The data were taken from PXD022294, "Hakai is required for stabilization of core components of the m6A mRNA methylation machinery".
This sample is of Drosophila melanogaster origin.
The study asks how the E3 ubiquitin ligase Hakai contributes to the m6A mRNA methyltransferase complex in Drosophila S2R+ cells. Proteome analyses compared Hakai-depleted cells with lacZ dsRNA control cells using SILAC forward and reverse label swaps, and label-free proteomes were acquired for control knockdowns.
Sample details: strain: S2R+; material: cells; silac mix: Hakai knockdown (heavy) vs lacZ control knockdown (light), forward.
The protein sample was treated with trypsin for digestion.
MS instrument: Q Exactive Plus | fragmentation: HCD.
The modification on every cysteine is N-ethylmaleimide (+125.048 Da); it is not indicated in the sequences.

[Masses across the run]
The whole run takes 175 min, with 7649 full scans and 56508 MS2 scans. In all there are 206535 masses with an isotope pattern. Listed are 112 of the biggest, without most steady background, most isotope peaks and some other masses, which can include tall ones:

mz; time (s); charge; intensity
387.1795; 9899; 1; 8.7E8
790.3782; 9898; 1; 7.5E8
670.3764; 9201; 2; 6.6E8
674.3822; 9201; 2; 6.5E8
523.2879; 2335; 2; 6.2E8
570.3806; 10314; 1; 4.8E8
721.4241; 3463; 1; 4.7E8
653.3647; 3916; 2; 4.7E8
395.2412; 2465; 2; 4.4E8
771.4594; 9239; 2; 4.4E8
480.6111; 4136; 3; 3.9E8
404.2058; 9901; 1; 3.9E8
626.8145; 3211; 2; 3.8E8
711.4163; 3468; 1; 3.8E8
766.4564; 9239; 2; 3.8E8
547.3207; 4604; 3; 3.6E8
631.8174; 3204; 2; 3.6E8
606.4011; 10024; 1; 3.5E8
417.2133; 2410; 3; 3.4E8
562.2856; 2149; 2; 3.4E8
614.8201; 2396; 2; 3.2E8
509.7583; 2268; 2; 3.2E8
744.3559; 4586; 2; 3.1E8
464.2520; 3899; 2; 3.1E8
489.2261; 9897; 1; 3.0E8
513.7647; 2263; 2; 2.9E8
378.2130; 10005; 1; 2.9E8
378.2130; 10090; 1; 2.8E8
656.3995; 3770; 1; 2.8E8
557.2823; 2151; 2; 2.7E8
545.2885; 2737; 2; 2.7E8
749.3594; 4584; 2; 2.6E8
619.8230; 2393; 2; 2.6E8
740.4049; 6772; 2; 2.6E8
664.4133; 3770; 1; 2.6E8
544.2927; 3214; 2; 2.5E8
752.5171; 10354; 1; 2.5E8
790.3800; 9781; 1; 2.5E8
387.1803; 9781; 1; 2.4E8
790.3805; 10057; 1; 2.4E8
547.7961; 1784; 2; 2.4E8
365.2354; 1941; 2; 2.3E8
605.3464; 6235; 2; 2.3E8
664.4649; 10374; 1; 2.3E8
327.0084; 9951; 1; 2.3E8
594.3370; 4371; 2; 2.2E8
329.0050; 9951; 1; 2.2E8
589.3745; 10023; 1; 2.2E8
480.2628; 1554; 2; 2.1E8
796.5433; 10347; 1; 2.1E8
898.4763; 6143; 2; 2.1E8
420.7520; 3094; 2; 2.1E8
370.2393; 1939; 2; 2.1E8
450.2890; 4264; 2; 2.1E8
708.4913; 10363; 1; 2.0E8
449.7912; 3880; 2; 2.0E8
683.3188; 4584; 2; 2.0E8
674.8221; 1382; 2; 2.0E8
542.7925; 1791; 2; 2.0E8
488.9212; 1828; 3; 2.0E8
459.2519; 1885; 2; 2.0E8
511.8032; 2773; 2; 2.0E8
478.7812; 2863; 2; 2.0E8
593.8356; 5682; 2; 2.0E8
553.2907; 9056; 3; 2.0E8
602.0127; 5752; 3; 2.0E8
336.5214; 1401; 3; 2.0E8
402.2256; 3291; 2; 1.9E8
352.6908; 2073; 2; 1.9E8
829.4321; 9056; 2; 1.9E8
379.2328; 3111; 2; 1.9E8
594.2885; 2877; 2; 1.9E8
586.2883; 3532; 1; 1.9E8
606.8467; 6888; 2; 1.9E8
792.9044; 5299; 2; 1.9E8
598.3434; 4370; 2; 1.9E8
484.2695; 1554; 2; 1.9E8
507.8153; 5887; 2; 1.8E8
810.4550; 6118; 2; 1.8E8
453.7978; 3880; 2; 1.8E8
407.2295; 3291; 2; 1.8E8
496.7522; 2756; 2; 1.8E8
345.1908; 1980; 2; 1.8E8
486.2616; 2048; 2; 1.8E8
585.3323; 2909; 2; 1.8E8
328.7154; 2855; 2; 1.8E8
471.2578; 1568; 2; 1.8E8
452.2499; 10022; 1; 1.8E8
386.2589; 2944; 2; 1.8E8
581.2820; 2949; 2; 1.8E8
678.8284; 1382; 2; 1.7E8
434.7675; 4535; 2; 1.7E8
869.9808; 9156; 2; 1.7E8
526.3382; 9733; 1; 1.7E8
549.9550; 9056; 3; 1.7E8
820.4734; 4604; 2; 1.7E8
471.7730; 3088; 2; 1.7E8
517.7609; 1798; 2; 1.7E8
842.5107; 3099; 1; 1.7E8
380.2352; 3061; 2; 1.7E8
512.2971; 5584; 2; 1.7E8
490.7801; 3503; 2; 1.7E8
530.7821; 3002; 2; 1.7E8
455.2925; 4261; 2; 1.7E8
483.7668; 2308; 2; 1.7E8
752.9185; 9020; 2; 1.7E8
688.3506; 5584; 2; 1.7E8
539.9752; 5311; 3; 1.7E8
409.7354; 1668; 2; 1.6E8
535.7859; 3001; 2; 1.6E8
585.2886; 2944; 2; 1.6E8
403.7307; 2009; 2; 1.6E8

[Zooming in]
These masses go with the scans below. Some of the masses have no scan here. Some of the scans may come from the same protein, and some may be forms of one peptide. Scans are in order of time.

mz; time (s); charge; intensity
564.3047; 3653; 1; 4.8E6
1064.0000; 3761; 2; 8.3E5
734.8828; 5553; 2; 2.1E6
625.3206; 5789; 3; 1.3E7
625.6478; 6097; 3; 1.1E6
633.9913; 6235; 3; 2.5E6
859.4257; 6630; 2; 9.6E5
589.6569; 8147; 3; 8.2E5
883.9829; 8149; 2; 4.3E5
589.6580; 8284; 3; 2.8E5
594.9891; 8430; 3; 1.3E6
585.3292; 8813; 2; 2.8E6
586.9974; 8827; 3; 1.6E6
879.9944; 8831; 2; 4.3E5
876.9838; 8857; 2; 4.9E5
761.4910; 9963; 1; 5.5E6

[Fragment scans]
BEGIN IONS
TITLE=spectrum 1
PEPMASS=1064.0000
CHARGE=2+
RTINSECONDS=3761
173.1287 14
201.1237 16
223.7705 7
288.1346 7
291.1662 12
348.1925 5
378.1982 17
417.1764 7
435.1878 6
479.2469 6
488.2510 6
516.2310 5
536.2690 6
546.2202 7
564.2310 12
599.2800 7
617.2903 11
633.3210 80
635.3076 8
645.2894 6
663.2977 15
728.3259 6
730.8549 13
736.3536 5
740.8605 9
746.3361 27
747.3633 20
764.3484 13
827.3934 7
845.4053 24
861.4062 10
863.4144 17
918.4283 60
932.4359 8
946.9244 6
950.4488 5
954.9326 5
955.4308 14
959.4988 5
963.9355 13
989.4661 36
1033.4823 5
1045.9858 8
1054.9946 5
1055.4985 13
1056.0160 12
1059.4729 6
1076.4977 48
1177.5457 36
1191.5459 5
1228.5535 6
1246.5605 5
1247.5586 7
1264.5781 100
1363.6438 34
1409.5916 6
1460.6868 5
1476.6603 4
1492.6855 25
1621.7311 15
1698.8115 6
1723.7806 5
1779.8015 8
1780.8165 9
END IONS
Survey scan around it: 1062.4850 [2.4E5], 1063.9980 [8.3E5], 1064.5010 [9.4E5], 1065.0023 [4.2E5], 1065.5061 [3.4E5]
ID: TVFGTEEVSTSAGNNPGTSGSK
Chance of being right: 99%
Protein: Achintya, isoform C (achi, A1Z916)
Interpreted peaks: 173.1287 -> a2 | 201.1237 -> b2 | 291.1662 -> y3 | 348.1925 -> b3 | 378.1982 -> y4 | 435.1878 -> internal FGTE | 479.2469 -> y5 | 488.2510 -> b5-H2O | 536.2690 -> y6 | 617.2903 -> b6-H2O | 633.3210 -> y7 | 635.3076 -> b6 | 736.3536 -> a7 | 746.3361 -> b7-H2O | 747.3633 -> y8 | 764.3484 -> b7 | 845.4053 -> b8-H2O | 861.4062 -> y9 | 863.4144 -> b8 | 918.4283 -> y10 | 932.4359 -> b9-H2O | 950.4488 -> b9 | 954.9326 -> y20-H2O^2 | 955.4308 -> y20-NH3^2 | 963.9355 -> y20^2 | 989.4661 -> y11 | 1033.4823 -> b10-H2O | 1054.9946 -> parent-H2O^2 | 1059.4729 -> y12-NH3 | 1076.4977 -> y12 | 1177.5457 -> y13 | 1191.5459 -> b12-H2O | 1246.5605 -> y14-H2O | 1247.5586 -> y14-NH3 | 1264.5781 -> y14 | 1363.6438 -> y15 | 1476.6603 -> b15-H2O | 1492.6855 -> y16 | 1621.7311 -> y17 | 1779.8015 -> y19 | 1780.8165 -> y19 13C

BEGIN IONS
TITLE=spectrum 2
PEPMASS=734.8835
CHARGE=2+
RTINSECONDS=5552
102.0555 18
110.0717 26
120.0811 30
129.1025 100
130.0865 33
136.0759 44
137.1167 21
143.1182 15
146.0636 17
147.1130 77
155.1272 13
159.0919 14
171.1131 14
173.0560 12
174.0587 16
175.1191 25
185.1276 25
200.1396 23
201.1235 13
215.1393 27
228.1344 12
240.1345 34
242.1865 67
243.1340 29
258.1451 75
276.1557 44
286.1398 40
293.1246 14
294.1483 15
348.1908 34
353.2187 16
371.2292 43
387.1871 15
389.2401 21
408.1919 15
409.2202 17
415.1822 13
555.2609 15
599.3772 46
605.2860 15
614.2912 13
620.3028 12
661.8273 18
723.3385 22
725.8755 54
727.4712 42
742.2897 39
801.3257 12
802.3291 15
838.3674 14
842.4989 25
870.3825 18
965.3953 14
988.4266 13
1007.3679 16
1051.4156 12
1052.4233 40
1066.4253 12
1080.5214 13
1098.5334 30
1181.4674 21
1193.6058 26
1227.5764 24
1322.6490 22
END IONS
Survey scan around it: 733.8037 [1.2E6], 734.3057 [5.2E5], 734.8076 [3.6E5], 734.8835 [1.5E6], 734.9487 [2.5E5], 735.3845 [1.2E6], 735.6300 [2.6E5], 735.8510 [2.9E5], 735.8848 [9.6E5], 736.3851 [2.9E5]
ID: unidentified

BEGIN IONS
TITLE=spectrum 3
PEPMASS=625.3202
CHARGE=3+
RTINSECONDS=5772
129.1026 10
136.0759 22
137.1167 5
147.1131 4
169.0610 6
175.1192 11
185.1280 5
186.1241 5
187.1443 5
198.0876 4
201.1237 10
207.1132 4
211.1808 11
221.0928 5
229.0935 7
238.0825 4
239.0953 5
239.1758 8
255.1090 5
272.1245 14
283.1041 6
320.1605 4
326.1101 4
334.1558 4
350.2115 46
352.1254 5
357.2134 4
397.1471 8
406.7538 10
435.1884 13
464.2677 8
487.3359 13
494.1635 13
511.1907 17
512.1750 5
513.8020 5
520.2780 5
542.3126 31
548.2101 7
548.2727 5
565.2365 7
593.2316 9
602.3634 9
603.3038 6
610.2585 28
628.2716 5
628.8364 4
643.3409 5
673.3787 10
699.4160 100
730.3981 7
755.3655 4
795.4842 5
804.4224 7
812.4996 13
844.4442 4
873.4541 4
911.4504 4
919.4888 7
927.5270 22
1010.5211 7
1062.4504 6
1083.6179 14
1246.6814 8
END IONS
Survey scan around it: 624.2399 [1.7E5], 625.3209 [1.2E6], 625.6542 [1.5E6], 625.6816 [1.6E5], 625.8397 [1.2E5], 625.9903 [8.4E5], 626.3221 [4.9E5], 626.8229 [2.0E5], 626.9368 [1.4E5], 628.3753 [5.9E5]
ID: EGGGNNVYGVDIPDALKR
Chance of being right: 99%
Protein: Glutathione synthetase (Gss2, Q86B44)
Interpreted peaks: 136.0759 -> imm. Y | 169.0610 -> b2-H2O | 175.1192 -> y1 | 185.1280 -> internal AL | 221.0928 -> internal YG | 229.0935 -> internal NN | 272.1245 -> internal GVD | 283.1041 -> b4-H2O | 320.1605 -> internal VYG | 350.2115 -> y6^2 | 397.1471 -> b5-H2O | 406.7538 -> y7^2 | 435.1884 -> internal YGVD | 464.2677 -> y8^2 | 487.3359 -> y4 | 511.1907 -> b6-H2O | 512.1750 -> b6-NH3 | 513.8020 -> y9^2 | 542.3126 -> y10^2 | 602.3634 -> y5 | 610.2585 -> b7-H2O | 628.2716 -> b7 | 673.3787 -> y12^2 | 699.4160 -> y6 | 730.3981 -> y13^2 | 812.4996 -> y7 | 844.4442 -> y16^2 | 927.5270 -> y8 | 1062.4504 -> b11 | 1083.6179 -> y10 | 1246.6814 -> y11

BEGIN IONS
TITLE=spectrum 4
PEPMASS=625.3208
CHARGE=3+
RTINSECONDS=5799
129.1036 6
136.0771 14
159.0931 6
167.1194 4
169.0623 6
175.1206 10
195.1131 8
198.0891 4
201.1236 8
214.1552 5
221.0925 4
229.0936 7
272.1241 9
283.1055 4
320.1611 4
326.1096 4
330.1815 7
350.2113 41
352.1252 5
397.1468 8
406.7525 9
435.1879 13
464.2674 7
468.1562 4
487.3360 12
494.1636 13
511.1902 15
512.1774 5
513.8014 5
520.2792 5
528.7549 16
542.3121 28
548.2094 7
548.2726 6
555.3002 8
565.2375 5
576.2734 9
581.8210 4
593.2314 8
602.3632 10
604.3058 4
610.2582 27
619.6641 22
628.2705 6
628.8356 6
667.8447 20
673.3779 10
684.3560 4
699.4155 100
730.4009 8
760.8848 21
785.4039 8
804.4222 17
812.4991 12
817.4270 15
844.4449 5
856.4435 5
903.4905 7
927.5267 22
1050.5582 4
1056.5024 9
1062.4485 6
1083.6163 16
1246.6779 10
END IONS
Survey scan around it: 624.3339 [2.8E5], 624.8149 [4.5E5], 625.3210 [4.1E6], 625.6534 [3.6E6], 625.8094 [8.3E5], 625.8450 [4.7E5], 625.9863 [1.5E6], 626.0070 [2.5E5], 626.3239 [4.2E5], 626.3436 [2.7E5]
Same precursor as scan 3 and at about the same time. Recurring here: that scan's y8^2, y9^2, y10, y10^2, y11, y12^2, y13^2 and y16^2.
ID: EGGGNNVYGVDIPDALKR
Chance of being right: 99%
Protein: Glutathione synthetase (Gss2, Q86B44)
Interpreted peaks: 136.0771 -> imm. Y | 169.0623 -> b2-H2O | 175.1206 -> y1 | 221.0925 -> internal YG | 229.0936 -> internal NN | 272.1241 -> internal GVD | 283.1055 -> b4-H2O | 320.1611 -> internal VYG | 350.2113 -> y6^2 | 397.1468 -> b5-H2O | 406.7525 -> y7^2 | 435.1879 -> internal YGVD | 464.2674 -> y8^2 | 487.3360 -> y4 | 511.1902 -> b6-H2O | 512.1774 -> b6-NH3 | 513.8014 -> y9^2 | 542.3121 -> y10^2 | 602.3632 -> y5 | 610.2582 -> b7-H2O | 628.2705 -> b7 | 673.3779 -> y12^2 | 699.4155 -> y6 | 730.4009 -> y13^2 | 812.4991 -> y7 | 844.4449 -> y16^2 | 927.5267 -> y8 | 1062.4485 -> b11 | 1083.6163 -> y10 | 1246.6779 -> y11

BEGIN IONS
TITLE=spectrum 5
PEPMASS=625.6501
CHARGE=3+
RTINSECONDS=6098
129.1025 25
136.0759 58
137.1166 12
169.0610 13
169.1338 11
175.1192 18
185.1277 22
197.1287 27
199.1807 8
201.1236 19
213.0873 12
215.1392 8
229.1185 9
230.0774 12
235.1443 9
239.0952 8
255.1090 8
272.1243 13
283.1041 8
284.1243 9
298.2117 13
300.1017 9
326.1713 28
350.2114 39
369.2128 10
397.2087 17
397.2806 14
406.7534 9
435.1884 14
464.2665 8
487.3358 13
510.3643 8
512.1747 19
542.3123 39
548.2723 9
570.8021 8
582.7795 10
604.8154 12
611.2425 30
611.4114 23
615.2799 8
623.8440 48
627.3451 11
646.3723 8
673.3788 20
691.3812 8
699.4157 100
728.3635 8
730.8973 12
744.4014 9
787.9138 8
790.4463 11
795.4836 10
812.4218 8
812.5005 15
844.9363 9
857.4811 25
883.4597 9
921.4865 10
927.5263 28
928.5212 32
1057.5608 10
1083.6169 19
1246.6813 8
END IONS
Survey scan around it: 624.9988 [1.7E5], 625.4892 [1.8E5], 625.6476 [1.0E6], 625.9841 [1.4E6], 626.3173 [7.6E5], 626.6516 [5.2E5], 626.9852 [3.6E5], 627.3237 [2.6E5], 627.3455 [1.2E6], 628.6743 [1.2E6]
Relative to scan 4, the neutral mass is about 0.99 Da heavier. Shared peaks include that scan's y7, y7^2, y8, y8^2, y10, y10^2, y11 and y12^2. Shifted by that mass, divided by the ion's charge: that scan's y13^2 to 730.8973, y16^2 to 844.9363.
ID: EGGGNN[Deamidated]VYGVDIPDALKR
Chance of being right: 90%
Other contenders: EGGGN[Deamidated]NVYGVDIPDALKR (prob. 10%)
Protein: Glutathione synthetase (Gss2, Q86B44)
Interpreted peaks, assuming the first: 136.0759 -> imm. Y | 169.0610 -> b2-H2O | 175.1192 -> y1 | 185.1277 -> internal AL | 201.1236 -> internal DI-CO | 213.0873 -> internal PD | 229.1185 -> internal DI | 230.0774 -> internal NN[Deamidated] | 272.1243 -> internal GVD | 283.1041 -> b4-H2O | 284.1243 -> internal PDA | 326.1713 -> internal DIP | 350.2114 -> y6^2 | 397.2087 -> internal IPDA | 406.7534 -> y7^2 | 435.1884 -> internal N[Deamidated]VYG | 464.2665 -> y8^2 | 487.3358 -> y4 | 512.1747 -> b6-H2O | 542.3123 -> y10^2 | 611.2425 -> b7-H2O | 623.8440 -> y11^2 | 673.3788 -> y12^2 | 699.4157 -> y6 | 730.8973 -> y13^2 | 787.9138 -> y14^2 | 812.5005 -> y7 | 844.9363 -> y16^2 | 927.5263 -> y8 | 928.5212 -> y8 13C | 1083.6169 -> y10 | 1246.6813 -> y11

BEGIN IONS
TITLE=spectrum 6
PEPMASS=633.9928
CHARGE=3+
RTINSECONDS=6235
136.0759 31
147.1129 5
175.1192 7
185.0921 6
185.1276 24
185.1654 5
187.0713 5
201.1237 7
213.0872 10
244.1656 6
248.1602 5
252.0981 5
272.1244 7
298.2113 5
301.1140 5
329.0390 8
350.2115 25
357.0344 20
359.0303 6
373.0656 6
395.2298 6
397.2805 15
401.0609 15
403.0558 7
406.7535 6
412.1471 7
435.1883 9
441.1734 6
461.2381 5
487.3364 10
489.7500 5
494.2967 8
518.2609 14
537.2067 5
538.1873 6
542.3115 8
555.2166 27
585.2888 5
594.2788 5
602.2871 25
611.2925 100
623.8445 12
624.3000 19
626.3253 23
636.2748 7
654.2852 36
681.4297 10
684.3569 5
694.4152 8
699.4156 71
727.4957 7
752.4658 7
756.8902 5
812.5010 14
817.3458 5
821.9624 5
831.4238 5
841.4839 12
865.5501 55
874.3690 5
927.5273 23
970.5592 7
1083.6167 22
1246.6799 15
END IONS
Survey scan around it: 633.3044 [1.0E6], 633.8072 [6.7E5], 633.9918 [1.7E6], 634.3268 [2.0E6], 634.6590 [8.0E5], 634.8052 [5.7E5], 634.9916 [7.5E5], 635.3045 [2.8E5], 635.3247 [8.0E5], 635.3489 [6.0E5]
Against scan 4, this peptide measures about 26.02 Da heavier. The peaks in common include that scan's y6, y6^2, y7, y7^2, y8, y10, y10^2 and y11. Moved by the same mass: that scan's b7 to 654.2852.
ID: [Delta:H(2)C(2)]-EGGGNNVYGVDIPDALKR
Chance of being right: 85%
Protein: Glutathione synthetase (Gss2, Q86B44)
Interpreted peaks: 136.0759 -> imm. Y | 175.1192 -> y1 | 185.0921 -> a2 | 185.1276 -> internal AL | 187.0713 -> internal DA | 213.0872 -> b2 | 252.0981 -> b3-H2O | 272.1244 -> internal GVD | 350.2115 -> y6^2 | 406.7535 -> y7^2 | 435.1883 -> internal YGVD | 441.1734 -> b5 | 487.3364 -> y4 | 537.2067 -> b6-H2O | 538.1873 -> b6-NH3 | 542.3115 -> y10^2 | 555.2166 -> b6 | 623.8445 -> y11^2 | 636.2748 -> b7-H2O | 654.2852 -> b7 | 699.4156 -> y6 | 812.5010 -> y7 | 817.3458 -> b8 | 874.3690 -> b9 | 927.5273 -> y8 | 1083.6167 -> y10 | 1246.6799 -> y11

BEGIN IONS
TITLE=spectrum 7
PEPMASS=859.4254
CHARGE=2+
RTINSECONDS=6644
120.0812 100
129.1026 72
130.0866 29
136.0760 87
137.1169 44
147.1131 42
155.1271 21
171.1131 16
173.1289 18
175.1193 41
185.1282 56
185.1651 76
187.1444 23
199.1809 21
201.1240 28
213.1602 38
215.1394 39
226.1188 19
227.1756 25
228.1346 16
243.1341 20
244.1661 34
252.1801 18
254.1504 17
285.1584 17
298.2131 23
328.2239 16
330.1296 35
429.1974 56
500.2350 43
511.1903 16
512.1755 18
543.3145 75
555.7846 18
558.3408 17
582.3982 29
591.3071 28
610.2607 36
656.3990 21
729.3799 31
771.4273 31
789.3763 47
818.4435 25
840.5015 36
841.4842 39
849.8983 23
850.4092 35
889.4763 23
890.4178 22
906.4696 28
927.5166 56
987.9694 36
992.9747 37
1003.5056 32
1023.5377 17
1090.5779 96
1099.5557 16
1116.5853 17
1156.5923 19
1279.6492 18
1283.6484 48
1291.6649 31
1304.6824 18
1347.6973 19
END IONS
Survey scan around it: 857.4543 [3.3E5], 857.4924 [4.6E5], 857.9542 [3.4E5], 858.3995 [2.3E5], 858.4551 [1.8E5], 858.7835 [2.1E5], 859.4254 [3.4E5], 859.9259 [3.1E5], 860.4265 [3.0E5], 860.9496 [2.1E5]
Against scan 3, this peptide measures about 156.10 Da lighter. Shifted by that mass: that scan's y6 to 543.3145 (y5 here), y7 to 656.3990 (y6 here), y8 to 771.4273 (y7 here), y10 to 927.5166 (y9 here), y11 to 1090.5779 (y10 here).
ID: EGGGNNVYGVDIPDALK
Chance of being right: 90%
Protein: Glutathione synthetase (Gss2, Q86B44)
Interpreted peaks: 129.1026 -> y1-H2O | 130.0866 -> y1-NH3 | 136.0760 -> imm. Y | 147.1131 -> y1 | 511.1903 -> b6-H2O | 512.1755 -> b6-NH3 | 543.3145 -> y5 | 610.2607 -> b7-H2O | 656.3990 -> y6 | 771.4273 -> y7 | 927.5166 -> y9 | 1090.5779 -> y10

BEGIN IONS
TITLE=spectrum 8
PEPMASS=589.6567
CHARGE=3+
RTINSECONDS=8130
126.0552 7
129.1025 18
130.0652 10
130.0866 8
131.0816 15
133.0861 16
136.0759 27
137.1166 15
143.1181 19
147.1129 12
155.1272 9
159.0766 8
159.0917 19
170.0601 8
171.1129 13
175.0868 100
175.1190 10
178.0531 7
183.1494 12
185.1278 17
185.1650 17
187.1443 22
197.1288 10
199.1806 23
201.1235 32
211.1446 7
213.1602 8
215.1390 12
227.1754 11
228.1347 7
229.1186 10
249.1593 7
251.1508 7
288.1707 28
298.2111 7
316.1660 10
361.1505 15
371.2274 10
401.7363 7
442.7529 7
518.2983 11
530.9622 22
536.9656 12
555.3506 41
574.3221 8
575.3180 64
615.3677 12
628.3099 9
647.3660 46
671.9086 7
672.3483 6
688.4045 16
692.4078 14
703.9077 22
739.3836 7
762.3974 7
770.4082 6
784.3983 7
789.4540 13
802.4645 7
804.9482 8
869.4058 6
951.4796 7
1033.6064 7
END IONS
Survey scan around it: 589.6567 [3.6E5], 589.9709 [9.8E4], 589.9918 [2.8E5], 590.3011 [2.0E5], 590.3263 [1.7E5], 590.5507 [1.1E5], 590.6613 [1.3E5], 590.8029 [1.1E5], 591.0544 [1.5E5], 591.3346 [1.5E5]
ID: SAW[Oxidation]ILM[Oxidation]DLIHPPLTK
Chance of being right: 90%
Protein: Glutathione synthetase (Gss2, Q86B44)
Interpreted peaks: 129.1025 -> y1-H2O | 130.0866 -> y1-NH3 | 131.0816 -> a2 | 147.1129 -> y1 | 159.0766 -> b2 | 159.0917 -> imm. W | 361.1505 -> b3 | 536.9656 -> y13^3 | 555.3506 -> y5 | 615.3677 -> y11-CH4SO^2 | 647.3660 -> y11^2 | 671.9086 -> y12-CH4SO^2 | 692.4078 -> y6 | 703.9077 -> y12^2 | 804.9482 -> y13^2 | 1033.6064 -> y9

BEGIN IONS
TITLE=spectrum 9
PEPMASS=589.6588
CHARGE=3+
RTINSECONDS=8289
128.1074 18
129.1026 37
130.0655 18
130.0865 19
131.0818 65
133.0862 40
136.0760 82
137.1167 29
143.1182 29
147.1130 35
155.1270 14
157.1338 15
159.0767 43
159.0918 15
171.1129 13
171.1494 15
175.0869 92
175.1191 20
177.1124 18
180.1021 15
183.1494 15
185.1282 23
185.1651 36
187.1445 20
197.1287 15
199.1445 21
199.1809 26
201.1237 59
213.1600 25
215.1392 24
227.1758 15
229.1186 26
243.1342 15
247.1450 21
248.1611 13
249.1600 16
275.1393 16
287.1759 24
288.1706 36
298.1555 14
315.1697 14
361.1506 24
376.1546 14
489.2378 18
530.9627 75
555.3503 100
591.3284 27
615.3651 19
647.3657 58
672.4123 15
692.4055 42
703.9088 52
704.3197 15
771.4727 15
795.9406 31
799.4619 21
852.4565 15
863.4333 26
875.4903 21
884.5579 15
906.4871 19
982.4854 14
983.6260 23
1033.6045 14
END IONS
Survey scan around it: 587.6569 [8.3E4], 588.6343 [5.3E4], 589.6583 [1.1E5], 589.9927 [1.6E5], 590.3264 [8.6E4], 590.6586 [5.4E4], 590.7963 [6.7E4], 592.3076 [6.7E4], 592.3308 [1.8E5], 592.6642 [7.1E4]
Same precursor as scan 8, but 3 min later. Shared peaks include scan 8's b2, b3, y1, y5, y6, y9, y11^2 and y12^2.
ID: SAW[Oxidation]ILM[Oxidation]DLIHPPLTK
Chance of being right: 90%
Protein: Glutathione synthetase (Gss2, Q86B44)
Interpreted peaks: 129.1026 -> y1-H2O | 130.0865 -> y1-NH3 | 131.0818 -> a2 | 147.1130 -> y1 | 159.0767 -> b2 | 159.0918 -> imm. W | 248.1611 -> y2 | 361.1506 -> b3 | 376.1546 -> internal LM[Oxidation]D | 489.2378 -> internal ILM[Oxidation]D | 555.3503 -> y5 | 615.3651 -> y11-CH4SO^2 | 647.3657 -> y11^2 | 692.4055 -> y6 | 703.9088 -> y12^2 | 795.9406 -> y13-H2O^2 | 1033.6045 -> y9

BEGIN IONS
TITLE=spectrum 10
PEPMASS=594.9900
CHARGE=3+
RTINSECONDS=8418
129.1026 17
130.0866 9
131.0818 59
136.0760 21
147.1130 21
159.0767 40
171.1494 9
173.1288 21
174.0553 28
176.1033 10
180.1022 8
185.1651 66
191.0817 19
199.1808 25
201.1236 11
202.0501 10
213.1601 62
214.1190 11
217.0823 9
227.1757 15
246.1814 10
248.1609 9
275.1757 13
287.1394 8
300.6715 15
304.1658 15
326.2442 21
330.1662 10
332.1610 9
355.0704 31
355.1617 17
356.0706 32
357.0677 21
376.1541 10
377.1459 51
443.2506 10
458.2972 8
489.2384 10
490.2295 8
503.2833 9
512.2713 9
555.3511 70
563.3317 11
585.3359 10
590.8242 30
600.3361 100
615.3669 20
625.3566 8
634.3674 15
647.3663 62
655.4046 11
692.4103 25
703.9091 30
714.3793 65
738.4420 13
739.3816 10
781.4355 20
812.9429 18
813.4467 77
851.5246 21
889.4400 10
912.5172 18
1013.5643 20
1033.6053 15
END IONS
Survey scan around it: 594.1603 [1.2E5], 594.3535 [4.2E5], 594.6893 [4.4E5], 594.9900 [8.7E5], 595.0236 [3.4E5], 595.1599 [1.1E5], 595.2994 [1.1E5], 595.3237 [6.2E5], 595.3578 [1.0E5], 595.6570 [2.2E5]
Against scan 9, this peptide measures about 15.99 Da heavier. Recurring here: scan 9's b2, y1, y2, y5, y6, y9, y11^2 and y12^2. Moved by the same mass: scan 9's b3 to 377.1459.
ID: SAW[Dioxidation]ILM[Oxidation]DLIHPPLTK
Chance of being right: 90%
Protein: Glutathione synthetase (Gss2, Q86B44)
Interpreted peaks: 129.1026 -> y1-H2O | 130.0866 -> y1-NH3 | 131.0818 -> a2 | 147.1130 -> y1 | 159.0767 -> b2 | 248.1609 -> y2 | 376.1541 -> internal LM[Oxidation]D | 377.1459 -> b3 | 458.2972 -> y4 | 489.2384 -> internal ILM[Oxidation]D | 490.2295 -> b4 | 555.3511 -> y5 | 590.8242 -> y10^2 | 615.3669 -> y11-CH4SO^2 | 647.3663 -> y11^2 | 692.4103 -> y6 | 703.9091 -> y12^2 | 812.9429 -> y13^2 | 1033.6053 -> y9

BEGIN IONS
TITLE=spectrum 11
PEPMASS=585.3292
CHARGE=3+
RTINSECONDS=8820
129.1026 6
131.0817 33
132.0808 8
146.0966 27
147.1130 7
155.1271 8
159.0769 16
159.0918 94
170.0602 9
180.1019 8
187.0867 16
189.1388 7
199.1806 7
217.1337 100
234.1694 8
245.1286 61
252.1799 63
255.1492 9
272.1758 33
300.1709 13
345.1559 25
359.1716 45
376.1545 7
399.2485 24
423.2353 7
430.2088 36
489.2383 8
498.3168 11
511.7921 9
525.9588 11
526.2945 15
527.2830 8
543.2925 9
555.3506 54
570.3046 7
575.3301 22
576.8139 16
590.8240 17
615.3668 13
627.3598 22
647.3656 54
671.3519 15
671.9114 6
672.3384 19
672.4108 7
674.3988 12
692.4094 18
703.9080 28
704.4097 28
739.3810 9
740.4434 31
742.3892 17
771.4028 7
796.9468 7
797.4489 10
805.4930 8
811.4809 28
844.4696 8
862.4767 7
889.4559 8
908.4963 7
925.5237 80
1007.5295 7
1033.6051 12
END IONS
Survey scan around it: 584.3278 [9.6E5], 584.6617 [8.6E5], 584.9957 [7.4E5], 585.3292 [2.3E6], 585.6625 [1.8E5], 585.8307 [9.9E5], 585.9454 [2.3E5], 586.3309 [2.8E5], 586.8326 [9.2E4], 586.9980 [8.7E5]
ID: SAWILM[Oxidation]DLIHPPLTK selected as M+3
Chance of being right: 99%
Protein: Glutathione synthetase (Gss2, Q86B44)
Interpreted peaks: 129.1026 -> y1-H2O | 131.0817 -> a2 | 147.1130 -> y1 | 159.0769 -> b2 | 159.0918 -> imm. W | 345.1559 -> b3 | 376.1545 -> internal LM[Oxidation]D | 489.2383 -> internal ILM[Oxidation]D | 555.3506 -> y5 | 590.8240 -> y10^2 | 615.3668 -> y11-CH4SO^2 | 647.3656 -> y11^2 | 671.9114 -> y12-CH4SO^2 | 672.4108 -> y12-CH4SO^2 13C | 674.3988 -> y6-H2O | 692.4094 -> y6 | 703.9080 -> y12^2 | 704.4097 -> y12^2 13C | 796.9468 -> y13^2 | 797.4489 -> y13^2 13C | 805.4930 -> y7 | 1033.6051 -> y9

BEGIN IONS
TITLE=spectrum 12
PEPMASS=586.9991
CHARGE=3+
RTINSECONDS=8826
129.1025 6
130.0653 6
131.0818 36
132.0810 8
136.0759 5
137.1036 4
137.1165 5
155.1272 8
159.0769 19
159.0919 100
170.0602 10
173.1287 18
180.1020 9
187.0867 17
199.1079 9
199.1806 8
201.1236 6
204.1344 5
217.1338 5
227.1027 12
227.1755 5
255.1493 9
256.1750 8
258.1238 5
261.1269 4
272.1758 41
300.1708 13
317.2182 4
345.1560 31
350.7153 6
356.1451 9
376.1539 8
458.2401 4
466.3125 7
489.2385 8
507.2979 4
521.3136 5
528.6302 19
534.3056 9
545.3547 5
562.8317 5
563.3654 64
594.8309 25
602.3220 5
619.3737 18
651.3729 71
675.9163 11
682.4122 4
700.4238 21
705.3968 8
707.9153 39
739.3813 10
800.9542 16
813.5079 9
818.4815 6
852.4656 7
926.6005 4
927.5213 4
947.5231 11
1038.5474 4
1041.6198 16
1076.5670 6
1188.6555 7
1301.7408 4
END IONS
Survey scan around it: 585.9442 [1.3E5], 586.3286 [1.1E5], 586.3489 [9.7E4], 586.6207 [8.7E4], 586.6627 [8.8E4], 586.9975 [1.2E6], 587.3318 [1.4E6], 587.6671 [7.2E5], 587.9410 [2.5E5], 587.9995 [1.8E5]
Compared with scan 8, the neutral mass is about 7.97 Da lighter. Recurring here: scan 8's b2. Shifted by that mass, divided by the ion's charge: scan 8's y13^2 to 800.9542, y13^3 to 534.3056.
ID: SAWILM[Oxidation]DLIHPPLTK[Label:13C(6)15N(2)]
Chance of being right: 99%
Protein: Glutathione synthetase (Gss2, Q86B44)
Interpreted peaks: 131.0818 -> a2 | 137.1165 -> y1-H2O | 155.1272 -> y1 | 159.0769 -> b2 | 159.0919 -> imm. W | 199.1806 -> internal IL-CO | 227.1755 -> internal IL | 256.1750 -> y2 | 258.1238 -> internal AW | 261.1269 -> internal LM[Oxidation] | 272.1758 -> internal WI-CO | 300.1708 -> internal WI | 345.1560 -> b3 | 350.7153 -> y6^2 | 376.1539 -> internal LM[Oxidation]D | 458.2401 -> b4 | 466.3125 -> y4 | 489.2385 -> internal ILM[Oxidation]D | 521.3136 -> y9^2 | 534.3056 -> y13^3 | 545.3547 -> y5-H2O | 562.8317 -> y10-CH4SO^2 | 563.3654 -> y5 | 594.8309 -> y10^2 | 619.3737 -> y11-CH4SO^2 | 651.3729 -> y11^2 | 675.9163 -> y12-CH4SO^2 | 682.4122 -> y6-H2O | 700.4238 -> y6 | 707.9153 -> y12^2 | 800.9542 -> y13^2 | 813.5079 -> y7 | 926.6005 -> y8 | 1041.6198 -> y9 | 1188.6555 -> y10 | 1301.7408 -> y11

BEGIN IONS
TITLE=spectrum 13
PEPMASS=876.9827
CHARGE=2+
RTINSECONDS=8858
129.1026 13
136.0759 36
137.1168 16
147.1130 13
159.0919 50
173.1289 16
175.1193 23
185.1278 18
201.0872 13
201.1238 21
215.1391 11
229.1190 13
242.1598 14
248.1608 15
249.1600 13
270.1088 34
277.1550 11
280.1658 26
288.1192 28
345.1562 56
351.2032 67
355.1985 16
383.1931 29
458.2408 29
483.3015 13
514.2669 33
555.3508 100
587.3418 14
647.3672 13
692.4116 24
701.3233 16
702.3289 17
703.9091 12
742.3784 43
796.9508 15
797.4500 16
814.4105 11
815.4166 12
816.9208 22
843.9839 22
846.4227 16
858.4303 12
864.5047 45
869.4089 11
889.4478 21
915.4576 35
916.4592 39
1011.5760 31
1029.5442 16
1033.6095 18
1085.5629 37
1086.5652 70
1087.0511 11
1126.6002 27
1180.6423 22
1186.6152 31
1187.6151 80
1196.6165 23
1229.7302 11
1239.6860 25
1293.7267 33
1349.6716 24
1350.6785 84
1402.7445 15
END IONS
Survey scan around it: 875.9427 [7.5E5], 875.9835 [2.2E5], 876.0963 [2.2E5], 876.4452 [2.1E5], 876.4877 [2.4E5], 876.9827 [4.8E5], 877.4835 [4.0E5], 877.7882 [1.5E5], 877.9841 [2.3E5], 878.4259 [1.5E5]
ID: SAWILM[Oxidation]DLIHPPLTK selected as M+2
Chance of being right: 90%
Protein: Glutathione synthetase (Gss2, Q86B44)
Interpreted peaks: 129.1026 -> y1-H2O | 147.1130 -> y1 | 159.0919 -> imm. W | 248.1608 -> y2 | 345.1562 -> b3 | 458.2408 -> b4 | 555.3508 -> y5 | 647.3672 -> y11^2 | 692.4116 -> y6 | 703.9091 -> y12^2 | 796.9508 -> y13^2 | 797.4500 -> y13^2 13C | 843.9839 -> parent-CH4SO^2 | 1033.6095 -> y9 | 1180.6423 -> y10 | 1196.6165 -> b10 | 1229.7302 -> y11-CH4SO | 1293.7267 -> y11

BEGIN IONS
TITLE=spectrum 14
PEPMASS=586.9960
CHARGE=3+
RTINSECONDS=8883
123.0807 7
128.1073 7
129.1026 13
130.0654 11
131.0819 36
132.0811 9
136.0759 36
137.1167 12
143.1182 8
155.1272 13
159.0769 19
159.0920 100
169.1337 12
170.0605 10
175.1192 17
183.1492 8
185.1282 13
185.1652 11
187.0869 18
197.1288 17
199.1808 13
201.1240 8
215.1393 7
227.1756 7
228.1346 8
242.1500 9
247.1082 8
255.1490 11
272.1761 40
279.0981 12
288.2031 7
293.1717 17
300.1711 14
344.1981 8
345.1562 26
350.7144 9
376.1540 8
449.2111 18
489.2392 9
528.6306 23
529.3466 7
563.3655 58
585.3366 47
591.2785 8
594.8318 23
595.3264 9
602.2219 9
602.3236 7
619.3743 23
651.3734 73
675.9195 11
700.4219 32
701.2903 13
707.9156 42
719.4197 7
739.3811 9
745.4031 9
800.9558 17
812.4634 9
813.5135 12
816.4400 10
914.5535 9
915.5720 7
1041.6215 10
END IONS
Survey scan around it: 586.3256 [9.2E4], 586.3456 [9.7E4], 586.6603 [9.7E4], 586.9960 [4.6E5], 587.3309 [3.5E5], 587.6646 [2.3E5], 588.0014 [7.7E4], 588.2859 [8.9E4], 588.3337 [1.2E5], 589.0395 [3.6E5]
The same precursor as scan 12. The peaks in common include that scan's y6, y6^2, y7, y9, y10^2, y11^2, y12^2 and y13^2.
ID: SAWILM[Oxidation]DLIHPPLTK[Label:13C(6)15N(2)]
Chance of being right: 99%
Protein: Glutathione synthetase (Gss2, Q86B44)
Interpreted peaks: 131.0819 -> a2 | 137.1167 -> y1-H2O | 155.1272 -> y1 | 159.0769 -> b2 | 159.0920 -> imm. W | 197.1288 -> internal LT-H2O | 199.1808 -> internal IL-CO | 215.1393 -> internal LT | 227.1756 -> internal IL | 272.1761 -> internal WI-CO | 300.1711 -> internal WI | 345.1562 -> b3 | 350.7144 -> y6^2 | 376.1540 -> internal LM[Oxidation]D | 489.2392 -> internal ILM[Oxidation]D | 563.3655 -> y5 | 594.8318 -> y10^2 | 619.3743 -> y11-CH4SO^2 | 651.3734 -> y11^2 | 675.9195 -> y12-CH4SO^2 | 700.4219 -> y6 | 707.9156 -> y12^2 | 800.9558 -> y13^2 | 813.5135 -> y7 | 1041.6215 -> y9

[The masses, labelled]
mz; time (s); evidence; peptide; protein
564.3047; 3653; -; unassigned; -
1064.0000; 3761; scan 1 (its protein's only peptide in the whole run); TVFGTEEVSTSAGNNPGTSGSK; achi (rests on one peptide)
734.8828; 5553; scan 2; unassigned; -
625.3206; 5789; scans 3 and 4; EGGGNNVYGVDIPDALKR; Gss2
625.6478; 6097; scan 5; EGGGNN[Deamidated]VYGVDIPDALKR (site uncertain); Gss2
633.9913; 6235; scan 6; [Delta:H(2)C(2)]-EGGGNNVYGVDIPDALKR; Gss2
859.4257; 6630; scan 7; EGGGNNVYGVDIPDALK; Gss2
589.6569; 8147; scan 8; SAW[Oxidation]ILM[Oxidation]DLIHPPLTK; Gss2
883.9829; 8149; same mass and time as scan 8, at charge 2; SAW[Oxidation]ILM[Oxidation]DLIHPPLTK; Gss2
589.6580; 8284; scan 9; SAW[Oxidation]ILM[Oxidation]DLIHPPLTK; Gss2
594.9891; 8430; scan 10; SAW[Dioxidation]ILM[Oxidation]DLIHPPLTK; Gss2
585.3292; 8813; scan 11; SAWILM[Oxidation]DLIHPPLTK selected as M+3; Gss2
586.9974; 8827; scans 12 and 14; SAWILM[Oxidation]DLIHPPLTK[Label:13C(6)15N(2)]; Gss2
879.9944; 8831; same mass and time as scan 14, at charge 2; SAWILM[Oxidation]DLIHPPLTK[Label:13C(6)15N(2)]; Gss2
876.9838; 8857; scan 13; SAWILM[Oxidation]DLIHPPLTK selected as M+2; Gss2
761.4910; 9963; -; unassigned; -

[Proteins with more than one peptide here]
- Scans 3, 4, 5, 6, 7, 8, 9, 10, 11, 12, 13 and 14: 3 peptides of Glutathione synthetase (Gss2, Q86B44). These scans cover residues 446-463 and 470-484 of its 562 residues.